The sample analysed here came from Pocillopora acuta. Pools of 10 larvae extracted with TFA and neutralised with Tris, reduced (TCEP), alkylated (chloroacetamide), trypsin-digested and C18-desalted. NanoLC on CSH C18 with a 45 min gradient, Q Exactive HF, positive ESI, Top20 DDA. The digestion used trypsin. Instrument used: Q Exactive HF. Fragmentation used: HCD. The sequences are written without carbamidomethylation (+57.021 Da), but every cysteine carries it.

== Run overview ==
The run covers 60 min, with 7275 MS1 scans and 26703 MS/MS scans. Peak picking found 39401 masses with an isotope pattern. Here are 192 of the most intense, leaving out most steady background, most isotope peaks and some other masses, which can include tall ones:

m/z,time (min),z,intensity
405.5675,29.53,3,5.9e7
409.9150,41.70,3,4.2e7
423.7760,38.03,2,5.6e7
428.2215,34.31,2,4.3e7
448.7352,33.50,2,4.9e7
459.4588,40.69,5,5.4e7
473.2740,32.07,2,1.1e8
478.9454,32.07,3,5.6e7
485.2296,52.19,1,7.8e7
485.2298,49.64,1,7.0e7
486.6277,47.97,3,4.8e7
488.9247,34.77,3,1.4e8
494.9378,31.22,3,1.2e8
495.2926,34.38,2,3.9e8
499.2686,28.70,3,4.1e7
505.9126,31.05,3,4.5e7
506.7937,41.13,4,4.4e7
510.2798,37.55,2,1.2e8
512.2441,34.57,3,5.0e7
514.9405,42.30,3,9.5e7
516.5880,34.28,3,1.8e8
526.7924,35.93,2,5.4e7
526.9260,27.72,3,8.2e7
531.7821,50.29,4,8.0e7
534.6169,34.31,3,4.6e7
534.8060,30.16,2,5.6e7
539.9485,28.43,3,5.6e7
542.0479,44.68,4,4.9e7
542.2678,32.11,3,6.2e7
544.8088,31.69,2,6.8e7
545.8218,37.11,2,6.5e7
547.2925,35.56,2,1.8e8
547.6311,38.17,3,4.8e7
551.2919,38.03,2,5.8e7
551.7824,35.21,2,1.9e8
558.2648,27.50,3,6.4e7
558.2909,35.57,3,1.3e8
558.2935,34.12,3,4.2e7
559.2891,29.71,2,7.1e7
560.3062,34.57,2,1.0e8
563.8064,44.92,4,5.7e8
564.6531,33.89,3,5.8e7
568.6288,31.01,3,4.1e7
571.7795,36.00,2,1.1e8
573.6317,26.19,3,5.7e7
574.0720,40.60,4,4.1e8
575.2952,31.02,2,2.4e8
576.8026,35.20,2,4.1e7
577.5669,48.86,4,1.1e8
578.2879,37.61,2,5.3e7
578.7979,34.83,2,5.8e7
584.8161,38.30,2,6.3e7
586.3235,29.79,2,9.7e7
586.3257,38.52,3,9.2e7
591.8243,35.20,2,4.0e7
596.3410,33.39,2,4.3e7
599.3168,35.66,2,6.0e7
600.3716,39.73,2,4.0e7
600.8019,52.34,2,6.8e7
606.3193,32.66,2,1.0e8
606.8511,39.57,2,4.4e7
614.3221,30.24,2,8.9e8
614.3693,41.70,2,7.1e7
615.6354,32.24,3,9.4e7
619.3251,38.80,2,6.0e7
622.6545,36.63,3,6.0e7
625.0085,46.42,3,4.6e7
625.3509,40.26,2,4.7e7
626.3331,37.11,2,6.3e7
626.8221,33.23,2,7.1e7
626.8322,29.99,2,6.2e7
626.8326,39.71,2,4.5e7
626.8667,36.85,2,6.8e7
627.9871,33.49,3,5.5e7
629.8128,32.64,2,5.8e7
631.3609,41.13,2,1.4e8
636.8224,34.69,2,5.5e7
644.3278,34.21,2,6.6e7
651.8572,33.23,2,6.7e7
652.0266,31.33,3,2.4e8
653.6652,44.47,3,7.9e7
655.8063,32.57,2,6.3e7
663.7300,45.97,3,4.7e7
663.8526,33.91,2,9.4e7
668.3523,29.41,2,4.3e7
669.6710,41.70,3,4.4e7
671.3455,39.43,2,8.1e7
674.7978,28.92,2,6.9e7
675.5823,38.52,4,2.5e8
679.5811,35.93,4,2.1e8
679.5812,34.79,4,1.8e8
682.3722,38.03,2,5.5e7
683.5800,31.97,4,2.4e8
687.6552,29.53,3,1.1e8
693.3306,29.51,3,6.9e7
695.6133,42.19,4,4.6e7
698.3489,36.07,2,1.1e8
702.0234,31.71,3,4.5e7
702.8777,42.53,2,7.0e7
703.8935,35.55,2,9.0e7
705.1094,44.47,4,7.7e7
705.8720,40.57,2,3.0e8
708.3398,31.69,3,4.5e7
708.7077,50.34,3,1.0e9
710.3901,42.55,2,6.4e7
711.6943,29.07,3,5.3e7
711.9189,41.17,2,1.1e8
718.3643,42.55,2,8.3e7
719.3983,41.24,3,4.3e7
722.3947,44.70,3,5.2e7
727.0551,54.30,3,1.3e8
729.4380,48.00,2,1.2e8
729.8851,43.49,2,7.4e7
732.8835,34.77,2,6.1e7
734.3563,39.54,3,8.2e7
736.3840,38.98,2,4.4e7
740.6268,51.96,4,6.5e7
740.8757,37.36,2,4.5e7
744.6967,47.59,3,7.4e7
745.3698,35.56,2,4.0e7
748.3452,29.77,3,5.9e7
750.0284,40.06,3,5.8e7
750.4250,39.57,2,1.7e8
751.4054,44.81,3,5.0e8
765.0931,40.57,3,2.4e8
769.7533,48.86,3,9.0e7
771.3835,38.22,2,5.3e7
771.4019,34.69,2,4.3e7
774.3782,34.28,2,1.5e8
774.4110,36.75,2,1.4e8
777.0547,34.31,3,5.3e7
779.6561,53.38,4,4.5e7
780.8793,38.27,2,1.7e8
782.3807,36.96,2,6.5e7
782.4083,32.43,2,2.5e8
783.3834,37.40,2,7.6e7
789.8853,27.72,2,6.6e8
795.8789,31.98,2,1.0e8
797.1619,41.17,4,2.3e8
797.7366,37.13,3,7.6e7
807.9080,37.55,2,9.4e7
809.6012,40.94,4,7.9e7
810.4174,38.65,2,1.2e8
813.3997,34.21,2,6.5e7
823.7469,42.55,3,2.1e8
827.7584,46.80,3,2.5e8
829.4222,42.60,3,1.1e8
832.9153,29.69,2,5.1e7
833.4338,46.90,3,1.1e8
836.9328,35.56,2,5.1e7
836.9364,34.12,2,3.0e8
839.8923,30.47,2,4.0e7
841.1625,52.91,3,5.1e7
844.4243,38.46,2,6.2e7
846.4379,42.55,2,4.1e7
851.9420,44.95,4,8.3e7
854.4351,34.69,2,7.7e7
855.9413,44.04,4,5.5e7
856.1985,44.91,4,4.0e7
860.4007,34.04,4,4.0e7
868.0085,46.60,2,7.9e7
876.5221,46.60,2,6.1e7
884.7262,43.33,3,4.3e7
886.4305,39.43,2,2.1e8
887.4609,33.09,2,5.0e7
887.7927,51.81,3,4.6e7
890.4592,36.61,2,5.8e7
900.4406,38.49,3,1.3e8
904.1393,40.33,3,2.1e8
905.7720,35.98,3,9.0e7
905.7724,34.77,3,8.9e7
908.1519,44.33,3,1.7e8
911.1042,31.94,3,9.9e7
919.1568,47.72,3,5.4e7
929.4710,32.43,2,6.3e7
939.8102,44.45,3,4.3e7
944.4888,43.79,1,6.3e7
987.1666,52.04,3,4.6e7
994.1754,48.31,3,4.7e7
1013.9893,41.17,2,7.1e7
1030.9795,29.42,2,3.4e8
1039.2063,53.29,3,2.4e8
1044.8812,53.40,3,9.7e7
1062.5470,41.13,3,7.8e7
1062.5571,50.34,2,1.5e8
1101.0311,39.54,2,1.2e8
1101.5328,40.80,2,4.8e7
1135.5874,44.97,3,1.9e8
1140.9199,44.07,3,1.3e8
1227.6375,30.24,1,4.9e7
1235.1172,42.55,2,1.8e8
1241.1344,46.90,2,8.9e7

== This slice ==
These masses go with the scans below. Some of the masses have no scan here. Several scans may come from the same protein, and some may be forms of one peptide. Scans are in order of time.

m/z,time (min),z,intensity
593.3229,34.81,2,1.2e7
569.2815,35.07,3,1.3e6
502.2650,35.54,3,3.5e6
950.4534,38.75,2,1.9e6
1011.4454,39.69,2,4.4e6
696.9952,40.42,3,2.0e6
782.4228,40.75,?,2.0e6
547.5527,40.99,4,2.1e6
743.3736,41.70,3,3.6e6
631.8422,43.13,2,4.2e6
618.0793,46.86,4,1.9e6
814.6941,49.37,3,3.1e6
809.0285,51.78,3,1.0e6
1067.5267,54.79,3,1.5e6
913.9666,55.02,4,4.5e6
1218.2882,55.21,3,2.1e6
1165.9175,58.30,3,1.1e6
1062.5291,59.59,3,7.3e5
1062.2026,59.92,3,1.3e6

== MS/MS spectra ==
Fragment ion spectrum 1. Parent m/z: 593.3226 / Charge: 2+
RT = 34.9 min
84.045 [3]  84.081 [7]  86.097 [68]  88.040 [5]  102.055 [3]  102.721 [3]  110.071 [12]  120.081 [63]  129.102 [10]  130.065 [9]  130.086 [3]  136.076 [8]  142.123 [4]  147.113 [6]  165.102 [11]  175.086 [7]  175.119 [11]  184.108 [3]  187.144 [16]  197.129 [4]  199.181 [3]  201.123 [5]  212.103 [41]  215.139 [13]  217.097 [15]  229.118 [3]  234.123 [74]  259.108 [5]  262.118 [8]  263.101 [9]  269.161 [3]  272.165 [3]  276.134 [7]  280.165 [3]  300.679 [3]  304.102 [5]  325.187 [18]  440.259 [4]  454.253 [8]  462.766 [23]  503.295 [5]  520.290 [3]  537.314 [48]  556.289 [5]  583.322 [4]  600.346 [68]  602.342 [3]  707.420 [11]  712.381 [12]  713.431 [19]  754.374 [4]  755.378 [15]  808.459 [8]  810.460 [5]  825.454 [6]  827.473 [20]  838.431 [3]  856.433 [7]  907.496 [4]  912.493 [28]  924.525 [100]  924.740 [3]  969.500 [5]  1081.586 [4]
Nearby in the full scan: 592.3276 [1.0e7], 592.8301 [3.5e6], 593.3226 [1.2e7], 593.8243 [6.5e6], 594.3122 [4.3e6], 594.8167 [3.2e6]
Best hit: NFPNLPNLTR
Probability correct: 0.99
Interpreted peaks:
* 924.525 = y8
* 234.123 = a2
* 86.097 = imm. L/I
* 600.346 = y5
* 120.081 = imm. F
* 212.103 = int. PN
* 462.766 = y8 2+
* 827.473 = y7
* 713.431 = y6
* 325.187 = int. PNL
* 187.144 = int. LT-CO
* 215.139 = int. LT
* 175.119 = y1
* 454.253 = y8-NH3 2+
* 262.118 = b2
* 503.295 = y4
* 197.129 = int. LT-H2O
* 907.496 = y8-NH3
* 583.322 = y5-NH3
* 184.108 = int. PN-CO
* 300.679 = y5 2+

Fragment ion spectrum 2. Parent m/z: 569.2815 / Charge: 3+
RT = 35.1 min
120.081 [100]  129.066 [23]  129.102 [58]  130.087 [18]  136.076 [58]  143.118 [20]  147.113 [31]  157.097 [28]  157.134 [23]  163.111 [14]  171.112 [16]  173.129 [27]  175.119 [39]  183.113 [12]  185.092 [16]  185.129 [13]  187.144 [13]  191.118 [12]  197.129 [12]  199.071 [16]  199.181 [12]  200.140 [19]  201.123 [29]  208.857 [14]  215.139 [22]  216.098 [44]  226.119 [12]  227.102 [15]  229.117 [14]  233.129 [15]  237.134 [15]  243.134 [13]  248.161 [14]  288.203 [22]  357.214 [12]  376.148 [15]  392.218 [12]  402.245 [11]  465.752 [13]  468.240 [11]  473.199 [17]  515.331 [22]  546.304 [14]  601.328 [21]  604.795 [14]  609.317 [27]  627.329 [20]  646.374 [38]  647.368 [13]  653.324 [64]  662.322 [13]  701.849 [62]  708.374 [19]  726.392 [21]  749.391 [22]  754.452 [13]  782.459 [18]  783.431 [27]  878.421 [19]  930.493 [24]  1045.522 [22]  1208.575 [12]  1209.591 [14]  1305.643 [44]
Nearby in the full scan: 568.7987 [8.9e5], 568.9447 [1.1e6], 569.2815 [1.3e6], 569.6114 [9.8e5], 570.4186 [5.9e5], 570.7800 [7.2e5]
Best hit: no confident match

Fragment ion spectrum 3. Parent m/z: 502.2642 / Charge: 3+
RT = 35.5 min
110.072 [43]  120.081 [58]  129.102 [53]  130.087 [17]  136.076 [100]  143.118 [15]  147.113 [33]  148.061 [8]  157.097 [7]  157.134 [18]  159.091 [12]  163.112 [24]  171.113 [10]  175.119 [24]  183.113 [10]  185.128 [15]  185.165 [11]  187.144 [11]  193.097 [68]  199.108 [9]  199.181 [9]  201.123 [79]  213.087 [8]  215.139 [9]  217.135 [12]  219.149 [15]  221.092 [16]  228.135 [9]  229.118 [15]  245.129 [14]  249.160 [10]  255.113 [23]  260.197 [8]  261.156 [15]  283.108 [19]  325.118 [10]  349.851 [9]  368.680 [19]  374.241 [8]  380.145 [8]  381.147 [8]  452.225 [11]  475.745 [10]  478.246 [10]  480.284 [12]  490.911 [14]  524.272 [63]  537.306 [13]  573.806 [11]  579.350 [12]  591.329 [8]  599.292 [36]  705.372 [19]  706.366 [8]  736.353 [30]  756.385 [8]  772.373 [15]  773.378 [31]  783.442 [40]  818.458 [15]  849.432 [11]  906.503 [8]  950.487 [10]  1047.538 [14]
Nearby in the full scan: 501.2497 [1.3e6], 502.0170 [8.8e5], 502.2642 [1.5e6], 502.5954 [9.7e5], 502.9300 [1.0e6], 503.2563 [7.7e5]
Best hit: NPFVPTLHFNYR
Probability correct: 0.90
Interpreted peaks:
* 136.076 = imm. Y
* 524.272 = y8 2+
* 120.081 = imm. F
* 110.072 = imm. H
* 599.292 = y4
* 736.353 = y5
* 175.119 = y1
* 368.680 = y5 2+
* 1047.538 = y8
* 573.806 = y9 2+
* 849.432 = y6
* 452.225 = y3
* 950.487 = y7
* 475.745 = y7 2+

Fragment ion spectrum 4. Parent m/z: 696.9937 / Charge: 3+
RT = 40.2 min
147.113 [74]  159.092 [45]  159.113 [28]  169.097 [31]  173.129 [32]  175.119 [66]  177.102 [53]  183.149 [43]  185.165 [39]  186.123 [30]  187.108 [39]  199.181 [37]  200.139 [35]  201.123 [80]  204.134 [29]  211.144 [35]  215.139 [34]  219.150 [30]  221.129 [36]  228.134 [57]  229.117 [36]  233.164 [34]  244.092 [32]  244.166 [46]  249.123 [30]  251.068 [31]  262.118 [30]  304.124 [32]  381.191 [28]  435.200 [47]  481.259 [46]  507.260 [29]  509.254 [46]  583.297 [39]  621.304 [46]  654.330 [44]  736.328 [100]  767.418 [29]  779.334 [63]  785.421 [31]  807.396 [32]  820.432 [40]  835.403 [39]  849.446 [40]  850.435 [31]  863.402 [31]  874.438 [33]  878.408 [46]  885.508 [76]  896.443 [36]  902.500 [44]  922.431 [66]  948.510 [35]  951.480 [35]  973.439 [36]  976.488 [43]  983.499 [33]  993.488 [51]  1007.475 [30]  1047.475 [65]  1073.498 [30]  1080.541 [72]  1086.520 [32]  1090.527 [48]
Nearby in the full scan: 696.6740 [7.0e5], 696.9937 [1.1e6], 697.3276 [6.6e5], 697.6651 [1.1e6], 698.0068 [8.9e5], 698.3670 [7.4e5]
Best hit: GFGFVTFQDPASVDSVCQK
Probability correct: 0.90
Interpreted peaks:
* 736.328 = y6
* 147.113 = y1
* 922.431 = y8
* 177.102 = a2
* 1090.527 = y10
* 435.200 = y3
* 621.304 = y5
* 835.403 = y7
* 262.118 = b3
* 1073.498 = y10-NH3
* 1007.475 = y18-H2O 2+

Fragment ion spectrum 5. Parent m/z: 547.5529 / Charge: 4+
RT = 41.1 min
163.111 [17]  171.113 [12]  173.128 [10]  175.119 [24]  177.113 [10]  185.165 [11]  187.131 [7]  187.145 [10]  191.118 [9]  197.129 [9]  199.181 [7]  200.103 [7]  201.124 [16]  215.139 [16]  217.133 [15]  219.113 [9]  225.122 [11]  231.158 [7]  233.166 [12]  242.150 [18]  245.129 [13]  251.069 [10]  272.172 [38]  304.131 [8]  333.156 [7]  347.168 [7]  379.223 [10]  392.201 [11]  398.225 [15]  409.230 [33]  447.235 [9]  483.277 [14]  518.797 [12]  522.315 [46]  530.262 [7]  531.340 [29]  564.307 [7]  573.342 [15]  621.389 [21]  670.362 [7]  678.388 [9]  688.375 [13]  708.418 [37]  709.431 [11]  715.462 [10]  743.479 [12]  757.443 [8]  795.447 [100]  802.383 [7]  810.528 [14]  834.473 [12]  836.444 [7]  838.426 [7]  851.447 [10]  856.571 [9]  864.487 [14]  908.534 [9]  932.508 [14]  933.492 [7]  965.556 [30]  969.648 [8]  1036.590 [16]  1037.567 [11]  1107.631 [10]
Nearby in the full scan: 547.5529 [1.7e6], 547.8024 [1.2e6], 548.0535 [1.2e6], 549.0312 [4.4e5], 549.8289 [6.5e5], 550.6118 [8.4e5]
Best hit: LQGNKFPFFAAGISSVIHPR selected as M+1
Probability correct: 0.99
Interpreted peaks:
* 795.447 = y7
* 522.315 = y4
* 272.172 = y2
* 708.418 = y6
* 409.230 = y3
* 965.556 = y9
* 175.119 = y1
* 621.389 = y5
* 242.150 = b2
* 201.124 = int. IS
* 1036.590 = y10
* 398.225 = y7 2+
* 217.133 = int. FP-CO
* 932.508 = b8
* 483.277 = y9 2+
* 688.375 = b6
* 245.129 = int. FP
* 171.113 = int. GI
* 518.797 = y10 2+
* 392.201 = y3-NH3
* 225.122 = b2-NH3
* 173.128 = int. IS-CO
* 1107.631 = y11
* 219.113 = int. FA
* 447.235 = int. GNKF
* 908.534 = y8
* 191.118 = int. FA-CO
* 670.362 = b6-H2O
* 200.103 = int. AAG

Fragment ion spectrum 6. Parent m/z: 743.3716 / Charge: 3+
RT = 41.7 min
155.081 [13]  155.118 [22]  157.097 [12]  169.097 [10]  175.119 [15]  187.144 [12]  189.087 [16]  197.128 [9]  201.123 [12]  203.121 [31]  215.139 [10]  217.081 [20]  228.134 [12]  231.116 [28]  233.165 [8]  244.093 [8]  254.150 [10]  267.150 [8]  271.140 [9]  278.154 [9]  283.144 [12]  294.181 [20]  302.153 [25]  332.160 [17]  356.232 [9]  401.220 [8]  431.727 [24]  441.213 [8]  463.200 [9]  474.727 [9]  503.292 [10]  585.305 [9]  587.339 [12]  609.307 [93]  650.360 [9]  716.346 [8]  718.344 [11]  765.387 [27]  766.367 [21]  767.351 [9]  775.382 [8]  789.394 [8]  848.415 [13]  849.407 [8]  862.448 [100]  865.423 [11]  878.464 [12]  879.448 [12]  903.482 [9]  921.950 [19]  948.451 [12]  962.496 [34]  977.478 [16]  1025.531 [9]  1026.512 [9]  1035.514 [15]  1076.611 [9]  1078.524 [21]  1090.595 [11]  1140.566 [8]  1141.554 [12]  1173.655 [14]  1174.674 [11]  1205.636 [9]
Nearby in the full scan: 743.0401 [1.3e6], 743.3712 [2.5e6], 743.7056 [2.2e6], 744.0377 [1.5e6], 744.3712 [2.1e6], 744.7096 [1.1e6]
Best hit: GVGGIFFDDLDKPSQDQIFK selected as M+2
Probability correct: 0.90
Interpreted peaks:
* 962.496 = y8
* 766.367 = y13-NH3 2+
* 294.181 = y2
* 921.950 = y15 2+
* 1035.514 = y18 2+
* 848.415 = y14 2+
* 157.097 = b2
* 1090.595 = y9
* 1026.512 = y18-H2O 2+
* 271.140 = b4
* 716.346 = b14-NH3 2+
* 775.382 = b8-H2O

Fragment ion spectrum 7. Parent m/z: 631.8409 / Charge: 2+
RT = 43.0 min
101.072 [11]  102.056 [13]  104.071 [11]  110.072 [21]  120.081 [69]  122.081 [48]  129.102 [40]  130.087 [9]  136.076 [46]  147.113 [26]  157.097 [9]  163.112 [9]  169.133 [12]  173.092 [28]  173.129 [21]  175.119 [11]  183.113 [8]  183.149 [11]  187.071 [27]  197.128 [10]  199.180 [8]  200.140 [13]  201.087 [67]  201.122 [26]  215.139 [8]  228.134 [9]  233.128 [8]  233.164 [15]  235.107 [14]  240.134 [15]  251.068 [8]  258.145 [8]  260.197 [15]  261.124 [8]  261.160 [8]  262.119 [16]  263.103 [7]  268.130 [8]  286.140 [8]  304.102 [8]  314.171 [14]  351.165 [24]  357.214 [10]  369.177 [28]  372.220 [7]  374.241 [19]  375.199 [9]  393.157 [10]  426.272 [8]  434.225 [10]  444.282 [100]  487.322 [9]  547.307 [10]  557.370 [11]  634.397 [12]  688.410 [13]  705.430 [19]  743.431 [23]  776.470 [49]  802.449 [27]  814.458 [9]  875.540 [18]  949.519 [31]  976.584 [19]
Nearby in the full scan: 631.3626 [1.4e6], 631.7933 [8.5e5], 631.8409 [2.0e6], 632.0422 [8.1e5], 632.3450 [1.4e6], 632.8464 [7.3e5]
Best hit: AEIFNMIPSLK
Probability correct: 0.90
Interpreted peaks:
* 444.282 = y4
* 120.081 = imm. F
* 201.087 = b2
* 129.102 = y1-H2O
* 949.519 = y8
* 173.092 = a2
* 802.449 = y7
* 147.113 = y1
* 260.197 = y2
* 314.171 = b3
* 688.410 = y6
* 102.056 = imm. E
* 557.370 = y5
* 393.157 = int. FNM
* 130.087 = y1-NH3
* 426.272 = y4-H2O

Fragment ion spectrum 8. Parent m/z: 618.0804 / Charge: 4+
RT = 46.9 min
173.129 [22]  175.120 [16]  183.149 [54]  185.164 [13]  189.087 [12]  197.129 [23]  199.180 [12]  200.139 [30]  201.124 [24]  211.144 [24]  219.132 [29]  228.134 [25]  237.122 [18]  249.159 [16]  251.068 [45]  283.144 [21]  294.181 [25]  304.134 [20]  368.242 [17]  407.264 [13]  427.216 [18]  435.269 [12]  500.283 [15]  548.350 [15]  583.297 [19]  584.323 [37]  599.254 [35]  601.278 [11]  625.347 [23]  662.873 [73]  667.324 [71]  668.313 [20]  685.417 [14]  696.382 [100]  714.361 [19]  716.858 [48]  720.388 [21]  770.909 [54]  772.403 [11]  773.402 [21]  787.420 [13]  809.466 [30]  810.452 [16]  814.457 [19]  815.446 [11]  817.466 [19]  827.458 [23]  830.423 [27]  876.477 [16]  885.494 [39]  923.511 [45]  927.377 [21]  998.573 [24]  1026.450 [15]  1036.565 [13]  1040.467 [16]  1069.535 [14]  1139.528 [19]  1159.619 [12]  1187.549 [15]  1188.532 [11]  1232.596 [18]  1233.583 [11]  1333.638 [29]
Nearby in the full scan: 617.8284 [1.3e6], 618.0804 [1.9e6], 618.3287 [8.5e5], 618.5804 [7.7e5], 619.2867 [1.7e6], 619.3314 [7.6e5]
Best hit: FGHLGLAINLVTYEDRFDLFK selected as M+1
Probability correct: 0.99
Interpreted peaks:
* 696.382 = b7
* 667.324 = y10 2+
* 716.858 = y11 2+
* 923.511 = b9
* 809.466 = b8
* 1333.638 = y10
* 830.423 = y13 2+
* 294.181 = y2
* 625.347 = b6
* 773.402 = y12 2+
* 1232.596 = y9
* 1069.535 = y8
* 407.264 = y3

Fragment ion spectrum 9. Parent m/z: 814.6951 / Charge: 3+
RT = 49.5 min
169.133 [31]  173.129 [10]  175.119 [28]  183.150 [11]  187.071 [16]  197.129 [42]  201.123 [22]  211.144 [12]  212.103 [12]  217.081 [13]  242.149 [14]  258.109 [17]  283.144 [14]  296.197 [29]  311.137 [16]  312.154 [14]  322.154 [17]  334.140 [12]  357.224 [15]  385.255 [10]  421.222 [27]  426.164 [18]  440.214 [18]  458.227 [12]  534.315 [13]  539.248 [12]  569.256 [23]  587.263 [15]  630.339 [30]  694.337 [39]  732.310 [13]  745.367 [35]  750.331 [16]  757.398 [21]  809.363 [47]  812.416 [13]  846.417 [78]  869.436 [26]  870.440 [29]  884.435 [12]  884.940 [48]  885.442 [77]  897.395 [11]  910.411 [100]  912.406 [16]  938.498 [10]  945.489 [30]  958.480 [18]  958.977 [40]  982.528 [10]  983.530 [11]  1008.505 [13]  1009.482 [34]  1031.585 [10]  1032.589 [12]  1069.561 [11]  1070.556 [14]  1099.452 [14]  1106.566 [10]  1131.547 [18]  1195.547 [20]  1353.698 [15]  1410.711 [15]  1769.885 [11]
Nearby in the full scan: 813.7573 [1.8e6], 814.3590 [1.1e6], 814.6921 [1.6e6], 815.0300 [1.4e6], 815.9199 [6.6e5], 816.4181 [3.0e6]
Best hit: ESLQEYFSDFGEVTDCIVM[Oxidation]R selected as M+1
Probability correct: 0.99
Interpreted peaks:
* 910.411 = y7
* 846.417 = y7-CH4SO
* 809.363 = y6
* 694.337 = y5
* 745.367 = y6-CH4SO
* 1009.482 = y8
* 630.339 = y5-CH4SO
* 175.119 = y1
* 421.222 = y3
* 569.256 = b5-H2O
* 1195.547 = y10
* 440.214 = b4-H2O
* 1131.547 = y10-CH4SO
* 322.154 = y2
* 750.331 = b6
* 587.263 = b5
* 357.224 = y3-CH4SO
* 312.154 = b3-H2O
* 1099.452 = b9
* 732.310 = b6-H2O
* 217.081 = b2
* 334.140 = int. FGE
* 458.227 = b4
* 897.395 = b7

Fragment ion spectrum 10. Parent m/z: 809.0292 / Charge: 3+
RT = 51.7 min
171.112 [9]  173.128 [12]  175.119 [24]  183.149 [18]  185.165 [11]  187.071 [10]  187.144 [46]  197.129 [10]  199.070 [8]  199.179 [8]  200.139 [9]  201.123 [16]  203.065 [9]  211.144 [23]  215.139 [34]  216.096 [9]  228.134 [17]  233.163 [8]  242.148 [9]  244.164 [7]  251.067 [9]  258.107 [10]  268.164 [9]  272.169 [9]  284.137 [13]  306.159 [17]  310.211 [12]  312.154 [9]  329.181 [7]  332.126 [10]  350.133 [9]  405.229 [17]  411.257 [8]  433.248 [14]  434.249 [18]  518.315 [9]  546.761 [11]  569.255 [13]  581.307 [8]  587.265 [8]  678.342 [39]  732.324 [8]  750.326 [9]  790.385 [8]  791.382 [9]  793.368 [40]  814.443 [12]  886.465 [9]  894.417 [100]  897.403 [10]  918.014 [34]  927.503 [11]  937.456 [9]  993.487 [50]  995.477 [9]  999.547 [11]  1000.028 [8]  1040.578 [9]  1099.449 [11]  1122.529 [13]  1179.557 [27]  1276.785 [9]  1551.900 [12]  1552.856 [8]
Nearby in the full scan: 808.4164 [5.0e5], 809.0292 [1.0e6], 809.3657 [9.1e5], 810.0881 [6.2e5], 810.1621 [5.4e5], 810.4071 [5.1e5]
Best hit: ESLQEYFSDFGEVTDCIVMR
Probability correct: 0.99
Interpreted peaks:
* 894.417 = y7
* 993.487 = y8
* 793.368 = y6
* 678.342 = y5
* 1179.557 = y10
* 175.119 = y1
* 306.159 = y2
* 405.229 = y3
* 201.123 = int. SL
* 569.255 = b5-H2O
* 1122.529 = y9
* 173.128 = int. SL-CO
* 1099.449 = b9
* 187.071 = int. GE
* 258.107 = int. QE
* 897.403 = b7
* 332.126 = int. FSD-H2O
* 518.315 = y4
* 750.326 = b6
* 350.133 = int. FSD
* 203.065 = int. SD
* 242.148 = int. LQ
* 312.154 = b3-H2O
* 587.265 = b5
* 732.324 = b6-H2O
* 199.070 = b2-H2O
* 329.181 = int. SLQ

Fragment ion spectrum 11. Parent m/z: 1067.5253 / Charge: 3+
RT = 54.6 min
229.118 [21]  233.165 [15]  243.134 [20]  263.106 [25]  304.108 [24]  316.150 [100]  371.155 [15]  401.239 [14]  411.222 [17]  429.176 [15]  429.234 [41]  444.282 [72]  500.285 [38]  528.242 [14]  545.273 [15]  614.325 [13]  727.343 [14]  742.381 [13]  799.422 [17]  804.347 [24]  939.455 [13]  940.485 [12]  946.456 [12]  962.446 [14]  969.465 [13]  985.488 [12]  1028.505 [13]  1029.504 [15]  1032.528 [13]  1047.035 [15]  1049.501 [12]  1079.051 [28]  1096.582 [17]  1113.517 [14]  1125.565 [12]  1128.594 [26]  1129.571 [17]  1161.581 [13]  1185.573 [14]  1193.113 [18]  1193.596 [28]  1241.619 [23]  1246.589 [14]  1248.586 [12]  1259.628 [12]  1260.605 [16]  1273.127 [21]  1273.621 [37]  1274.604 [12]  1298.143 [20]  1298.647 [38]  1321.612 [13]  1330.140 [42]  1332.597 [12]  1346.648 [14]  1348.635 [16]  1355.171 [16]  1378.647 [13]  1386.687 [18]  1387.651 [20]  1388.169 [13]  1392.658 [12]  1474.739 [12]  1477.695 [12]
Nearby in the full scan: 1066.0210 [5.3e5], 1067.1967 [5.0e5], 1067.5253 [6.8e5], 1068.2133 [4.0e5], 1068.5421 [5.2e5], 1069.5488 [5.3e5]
Best hit: SLDLLNCEVTTIEDYRAEIFNM[Oxidation]IPSLK
Probability correct: 0.90
Interpreted peaks:
* 316.150 = b3
* 444.282 = y4
* 1330.140 = y22 2+
* 429.234 = b4
* 1298.647 = y22-CH4SO 2+ iso1
* 1273.621 = y21 2+ iso1
* 1079.051 = y18 2+
* 1128.594 = y19 2+
* 1273.127 = y21 2+
* 1298.143 = y22-CH4SO 2+
* 1193.113 = y20 2+
* 1386.687 = y23 2+
* 1096.582 = y19-CH4SO 2+
* 799.422 = y13 2+
* 411.222 = b4-H2O
* 1246.589 = b11
* 401.239 = a4
* 1321.612 = y22-NH3 2+

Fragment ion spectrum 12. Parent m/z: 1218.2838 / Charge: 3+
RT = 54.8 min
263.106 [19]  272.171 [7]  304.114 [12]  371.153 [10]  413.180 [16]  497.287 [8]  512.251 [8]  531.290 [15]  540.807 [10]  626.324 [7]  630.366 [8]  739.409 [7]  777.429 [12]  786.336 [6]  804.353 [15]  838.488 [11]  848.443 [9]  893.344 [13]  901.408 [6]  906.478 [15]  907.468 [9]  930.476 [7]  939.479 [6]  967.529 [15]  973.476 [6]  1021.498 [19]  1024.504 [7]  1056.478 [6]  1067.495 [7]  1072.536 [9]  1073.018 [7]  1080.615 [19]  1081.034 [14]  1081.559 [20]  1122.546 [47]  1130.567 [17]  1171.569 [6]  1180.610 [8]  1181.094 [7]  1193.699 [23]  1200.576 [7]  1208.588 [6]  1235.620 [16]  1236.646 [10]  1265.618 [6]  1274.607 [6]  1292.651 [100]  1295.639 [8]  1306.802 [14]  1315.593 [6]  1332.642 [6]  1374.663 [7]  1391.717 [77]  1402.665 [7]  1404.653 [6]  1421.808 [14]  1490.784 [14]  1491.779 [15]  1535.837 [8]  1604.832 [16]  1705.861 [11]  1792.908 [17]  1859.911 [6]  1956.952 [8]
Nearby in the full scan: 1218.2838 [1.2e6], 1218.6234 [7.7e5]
Best hit: RKPDEIVELILDNCYSTNVVGLTDEFVNLER selected as M+2
Probability correct: 0.99
Interpreted peaks:
* 1292.651 = y11
* 1391.717 = y12
* 1122.546 = y9
* 1193.699 = b10
* 1080.615 = b9
* 1021.498 = y8
* 1130.567 = b19 2+
* 1792.908 = y16
* 1604.832 = y14
* 1235.620 = y10
* 967.529 = b8
* 531.290 = y4
* 1491.779 = y13 iso1
* 906.478 = y7
* 1421.808 = b12
* 1490.784 = y13
* 1081.034 = b18 2+
* 777.429 = y6
* 838.488 = b7
* 1705.861 = y15
* 540.807 = b9 2+
* 848.443 = b14 2+
* 1072.536 = b18-NH3 2+
* 1535.837 = b13
* 497.287 = b4
* 630.366 = y5
* 739.409 = b6
* 626.324 = b5
* 973.476 = b16 2+
* 1171.569 = b20-NH3 2+

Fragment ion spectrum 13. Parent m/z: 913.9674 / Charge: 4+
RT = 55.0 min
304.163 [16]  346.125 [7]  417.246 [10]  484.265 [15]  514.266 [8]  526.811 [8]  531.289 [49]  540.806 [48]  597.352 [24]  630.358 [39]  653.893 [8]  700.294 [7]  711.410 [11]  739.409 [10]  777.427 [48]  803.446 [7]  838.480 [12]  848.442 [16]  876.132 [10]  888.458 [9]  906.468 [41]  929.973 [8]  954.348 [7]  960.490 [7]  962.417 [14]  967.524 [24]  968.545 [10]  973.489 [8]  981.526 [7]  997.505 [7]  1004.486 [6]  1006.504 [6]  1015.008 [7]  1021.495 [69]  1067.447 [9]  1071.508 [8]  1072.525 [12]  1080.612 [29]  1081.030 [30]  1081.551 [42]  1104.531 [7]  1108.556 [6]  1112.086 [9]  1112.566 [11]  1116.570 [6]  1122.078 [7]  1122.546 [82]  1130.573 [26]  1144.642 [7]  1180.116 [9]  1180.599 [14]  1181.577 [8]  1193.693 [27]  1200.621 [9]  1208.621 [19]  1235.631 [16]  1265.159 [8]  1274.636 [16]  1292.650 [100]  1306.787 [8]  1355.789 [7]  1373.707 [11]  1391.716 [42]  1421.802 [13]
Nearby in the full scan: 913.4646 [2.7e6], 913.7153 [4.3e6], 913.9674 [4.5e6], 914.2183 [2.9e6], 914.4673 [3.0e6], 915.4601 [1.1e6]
Best hit: RKPDEIVELILDNCYSTNVVGLTDEFVNLER selected as M+2
Probability correct: 0.99
Interpreted peaks:
* 1292.650 = y11
* 1122.546 = y9
* 1021.495 = y8
* 531.289 = y4
* 540.806 = b9 2+
* 777.427 = y6
* 1391.716 = y12
* 906.468 = y7
* 630.358 = y5
* 1081.030 = b18 2+
* 1080.612 = b9
* 1193.693 = b10
* 1130.573 = b19 2+
* 597.352 = b10 2+
* 967.524 = b8
* 1208.621 = b21 2+
* 1235.631 = y10
* 848.442 = b14 2+
* 1274.636 = y11-H2O
* 304.163 = y2
* 484.265 = b8 2+
* 1421.802 = b12
* 1072.525 = b18-NH3 2+
* 838.480 = b7
* 711.410 = b12 2+
* 1373.707 = y12-H2O
* 739.409 = b6
* 417.246 = y3
* 888.458 = y7-H2O
* 1180.116 = b20 2+
* 1265.159 = b22 2+
* 1306.787 = b11
* 653.893 = b11 2+
* 514.266 = y4-NH3
* 929.973 = b15 2+
* 973.489 = b16 2+
* 1104.531 = y9-H2O
* 346.125 = int. TDE
* 1015.008 = b17-H2O 2+
* 1116.570 = b29 3+

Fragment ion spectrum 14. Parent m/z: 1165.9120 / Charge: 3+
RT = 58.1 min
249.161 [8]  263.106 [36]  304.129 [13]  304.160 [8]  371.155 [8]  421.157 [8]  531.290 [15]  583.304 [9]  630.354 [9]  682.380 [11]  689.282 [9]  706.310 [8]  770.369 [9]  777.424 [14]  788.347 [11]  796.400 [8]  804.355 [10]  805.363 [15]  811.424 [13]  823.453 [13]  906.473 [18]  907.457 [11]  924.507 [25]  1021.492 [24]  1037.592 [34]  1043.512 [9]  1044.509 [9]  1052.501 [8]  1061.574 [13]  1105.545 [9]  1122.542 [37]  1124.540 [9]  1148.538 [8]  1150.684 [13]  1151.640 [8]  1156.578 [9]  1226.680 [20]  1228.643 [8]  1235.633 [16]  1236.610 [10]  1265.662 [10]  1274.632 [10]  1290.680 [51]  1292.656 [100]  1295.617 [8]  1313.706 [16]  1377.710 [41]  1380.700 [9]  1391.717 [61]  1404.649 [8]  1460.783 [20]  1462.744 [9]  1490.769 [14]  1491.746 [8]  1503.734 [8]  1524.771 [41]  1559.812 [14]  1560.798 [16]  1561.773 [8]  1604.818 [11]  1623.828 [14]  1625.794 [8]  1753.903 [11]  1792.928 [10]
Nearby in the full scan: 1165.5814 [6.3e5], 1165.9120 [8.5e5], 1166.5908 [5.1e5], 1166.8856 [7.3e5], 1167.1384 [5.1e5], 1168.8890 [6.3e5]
Best hit: KPDEIVELILDN[Deamidated]CYSTNVVGLTDEFVNLER
Probability correct: 0.45
Next best: KPDEIVELILDNCYSTNVVGLTDEFVNLER selected as M+1, 0.40; something unlisted, 0.15
Either deamidation, or the instrument picked a heavier isotope.
Interpreted peaks, taking the likeliest candidate:
* 1292.656 = y11
* 1391.717 = y12
* 1122.542 = y9
* 1037.592 = b9
* 924.507 = b8
* 1021.492 = y8
* 906.473 = y7
* 1235.633 = y10
* 531.290 = y4
* 777.424 = y6
* 1490.769 = y13
* 1150.684 = b10
* 811.424 = b7
* 682.380 = b6
* 1604.818 = y14
* 1792.928 = y16
* 1274.632 = y11-H2O
* 1044.509 = b18-NH3 2+
* 630.354 = y5
* 1380.700 = b12
* 583.304 = b5
* 1295.617 = b23 2+
* 304.160 = y2

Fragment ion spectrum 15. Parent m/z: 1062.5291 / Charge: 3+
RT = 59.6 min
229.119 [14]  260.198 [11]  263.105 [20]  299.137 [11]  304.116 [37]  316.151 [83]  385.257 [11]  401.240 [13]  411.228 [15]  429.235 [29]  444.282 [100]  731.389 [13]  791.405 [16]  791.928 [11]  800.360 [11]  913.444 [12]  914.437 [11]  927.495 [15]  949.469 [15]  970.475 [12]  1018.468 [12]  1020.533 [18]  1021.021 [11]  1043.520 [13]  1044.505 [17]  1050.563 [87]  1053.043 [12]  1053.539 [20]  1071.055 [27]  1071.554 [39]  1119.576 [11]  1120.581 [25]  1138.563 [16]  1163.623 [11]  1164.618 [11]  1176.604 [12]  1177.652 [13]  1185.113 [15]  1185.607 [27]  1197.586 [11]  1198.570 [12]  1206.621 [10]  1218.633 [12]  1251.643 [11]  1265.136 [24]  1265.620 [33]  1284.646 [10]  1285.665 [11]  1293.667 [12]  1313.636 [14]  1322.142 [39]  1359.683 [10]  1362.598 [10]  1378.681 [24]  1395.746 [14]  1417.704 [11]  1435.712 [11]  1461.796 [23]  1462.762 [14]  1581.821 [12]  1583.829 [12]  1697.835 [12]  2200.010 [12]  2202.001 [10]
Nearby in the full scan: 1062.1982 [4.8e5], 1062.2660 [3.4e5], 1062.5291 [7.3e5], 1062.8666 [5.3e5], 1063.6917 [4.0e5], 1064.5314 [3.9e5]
Best hit: SLDLLNCEVTTIEDYRAEIFNMIPSLK selected as M+1
Probability correct: 0.75
Next best: SLDLLNCEVTTIEDYRAEIFN[Deamidated]MIPSLK, 0.10
Either deamidation, or the instrument picked a heavier isotope.
Interpreted peaks, taking the likeliest candidate:
* 444.282 = y4
* 316.151 = b3
* 1322.142 = y22 2+
* 1071.554 = y18 2+ iso1
* 429.235 = b4
* 1071.055 = y18 2+
* 1185.607 = y20 2+ iso1
* 1120.581 = y19 2+
* 1378.681 = y23 2+
* 1265.136 = y21 2+
* 1020.533 = y17 2+
* 1044.505 = b9
* 411.228 = b4-H2O
* 1185.113 = y20 2+
* 1313.636 = y22-NH3 2+
* 401.240 = a4
* 1176.604 = y20-NH3 2+
* 260.198 = y2
* 1359.683 = b12

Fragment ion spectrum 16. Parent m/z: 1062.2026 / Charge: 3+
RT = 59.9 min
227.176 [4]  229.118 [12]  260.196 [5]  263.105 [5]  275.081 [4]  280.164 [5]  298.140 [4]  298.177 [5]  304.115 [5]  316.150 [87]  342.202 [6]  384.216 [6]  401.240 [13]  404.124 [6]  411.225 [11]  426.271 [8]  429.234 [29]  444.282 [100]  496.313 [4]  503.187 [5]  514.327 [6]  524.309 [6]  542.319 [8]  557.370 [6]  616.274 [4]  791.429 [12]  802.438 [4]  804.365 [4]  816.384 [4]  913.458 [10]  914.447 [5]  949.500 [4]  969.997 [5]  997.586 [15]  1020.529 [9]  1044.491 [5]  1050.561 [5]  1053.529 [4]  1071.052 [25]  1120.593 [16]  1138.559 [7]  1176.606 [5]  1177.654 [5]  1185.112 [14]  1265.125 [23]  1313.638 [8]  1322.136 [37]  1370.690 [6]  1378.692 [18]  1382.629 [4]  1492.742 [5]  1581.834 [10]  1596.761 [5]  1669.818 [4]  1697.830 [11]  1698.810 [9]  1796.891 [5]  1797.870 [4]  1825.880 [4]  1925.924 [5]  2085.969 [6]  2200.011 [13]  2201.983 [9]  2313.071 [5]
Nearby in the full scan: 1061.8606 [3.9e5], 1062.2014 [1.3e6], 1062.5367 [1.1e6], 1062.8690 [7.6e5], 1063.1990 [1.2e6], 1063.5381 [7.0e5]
Against scan 11, this peptide measures about 15.97 Da lighter. The peaks in common include scan 11's b3, b4 and y4. Shifted by that mass, divided by the ion's charge: that scan's y13 2+ to 791.429, y18 2+ to 1071.052, y19 2+ to 1120.593, y20 2+ to 1185.112, y21 2+ to 1265.125.
Best hit: SLDLLNCEVTTIEDYRAEIFNMIPSLK
Probability correct: 0.99
Interpreted peaks:
* 444.282 = y4
* 316.150 = b3
* 1322.136 = y22 2+
* 429.234 = b4
* 1071.052 = y18 2+
* 1265.125 = y21 2+
* 1378.692 = y23 2+
* 1120.593 = y19 2+
* 1185.112 = y20 2+
* 401.240 = a4
* 229.118 = int. LD
* 791.429 = y13 2+
* 411.225 = b4-H2O
* 1581.834 = y13
* 913.458 = y15 2+
* 1020.529 = y17 2+
* 426.271 = y4-H2O
* 1313.638 = y22-NH3 2+
* 542.319 = b5
* 524.309 = b5-H2O
* 557.370 = y5
* 514.327 = a5
* 404.124 = int. NCE
* 342.202 = int. LDL
* 280.164 = int. IPS-H2O
* 1492.742 = y25 2+
* 260.196 = y2
* 969.997 = y16 2+
* 1176.606 = y20-NH3 2+
* 298.177 = int. IPS
* 1044.491 = b9
* 949.500 = y8
* 227.176 = int. LL
* 275.081 = int. NC
* 816.384 = b7
* 1825.880 = y15
* 298.140 = b3-H2O
* 802.438 = y7

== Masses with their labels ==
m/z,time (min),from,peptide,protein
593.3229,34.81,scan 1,NFPNLPNLTR,Uncharacterized protein (A0AAU9W6Y0)
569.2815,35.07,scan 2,unknown,-
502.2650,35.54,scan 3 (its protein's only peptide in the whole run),NPFVPTLHFNYR,coproporphyrinogen oxidase (A0A3M6TIS8) (rests on one peptide)
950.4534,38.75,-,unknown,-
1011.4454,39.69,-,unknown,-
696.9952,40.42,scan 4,GFGFVTFQDPASVDSVCQK,RRM domain-containing protein (A0A3M6UR09)
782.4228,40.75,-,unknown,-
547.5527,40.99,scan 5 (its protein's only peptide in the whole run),LQGNKFPFFAAGISSVIHPR selected as M+1,coproporphyrinogen oxidase (A0A3M6TIS8) (rests on one peptide)
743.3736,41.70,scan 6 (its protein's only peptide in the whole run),GVGGIFFDDLDKPSQDQIFK selected as M+2,coproporphyrinogen oxidase (A0A3M6TIS8) (rests on one peptide)
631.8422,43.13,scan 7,AEIFNMIPSLK,Uncharacterized protein (A0AAU9W6Y0)
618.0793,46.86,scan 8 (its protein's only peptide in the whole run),FGHLGLAINLVTYEDRFDLFK selected as M+1,RNA helicase (A0A3M6TLA9) (rests on one peptide)
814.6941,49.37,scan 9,ESLQEYFSDFGEVTDCIVM[Oxidation]R selected as M+1,RRM domain-containing protein (A0A3M6UR09)
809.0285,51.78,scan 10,ESLQEYFSDFGEVTDCIVMR,RRM domain-containing protein (A0A3M6UR09)
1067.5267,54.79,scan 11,SLDLLNCEVTTIEDYRAEIFNM[Oxidation]IPSLK,Uncharacterized protein (A0AAU9W6Y0)
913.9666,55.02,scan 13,RKPDEIVELILDNCYSTNVVGLTDEFVNLER selected as M+2,Uncharacterized protein (A0AAU9W6Y0)
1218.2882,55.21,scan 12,RKPDEIVELILDNCYSTNVVGLTDEFVNLER selected as M+2,Uncharacterized protein (A0AAU9W6Y0)
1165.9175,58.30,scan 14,KPDEIVELILDN[Deamidated]CYSTNVVGLTDEFVNLER (uncertain),Uncharacterized protein (A0AAU9W6Y0)
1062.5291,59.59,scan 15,SLDLLNCEVTTIEDYRAEIFNMIPSLK selected as M+1 (uncertain),Uncharacterized protein (A0AAU9W6Y0)
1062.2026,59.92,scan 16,SLDLLNCEVTTIEDYRAEIFNMIPSLK,Uncharacterized protein (A0AAU9W6Y0)

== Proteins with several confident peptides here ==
- Scans 1, 7, 11, 12, 13, 14, 15 and 16: 5 peptides of Uncharacterized protein (PMEA_00035379, A0AAU9W6Y0, Pocillopora meandrina). These scans cover residues 47-77, 90-99 and 147-173 of its 325 residues.
- Scans 3, 5 and 6: 3 peptides of coproporphyrinogen oxidase (pdam_00013986, A0A3M6TIS8, Pocillopora damicornis). These scans cover residues 153-184 and 255-274 of its 376 residues.
- Scans 4, 9 and 10: 2 peptides of RRM domain-containing protein (pdam_00010383, A0A3M6UR09, Pocillopora damicornis). These scans cover residues 31-50 and 99-117 of its 448 residues.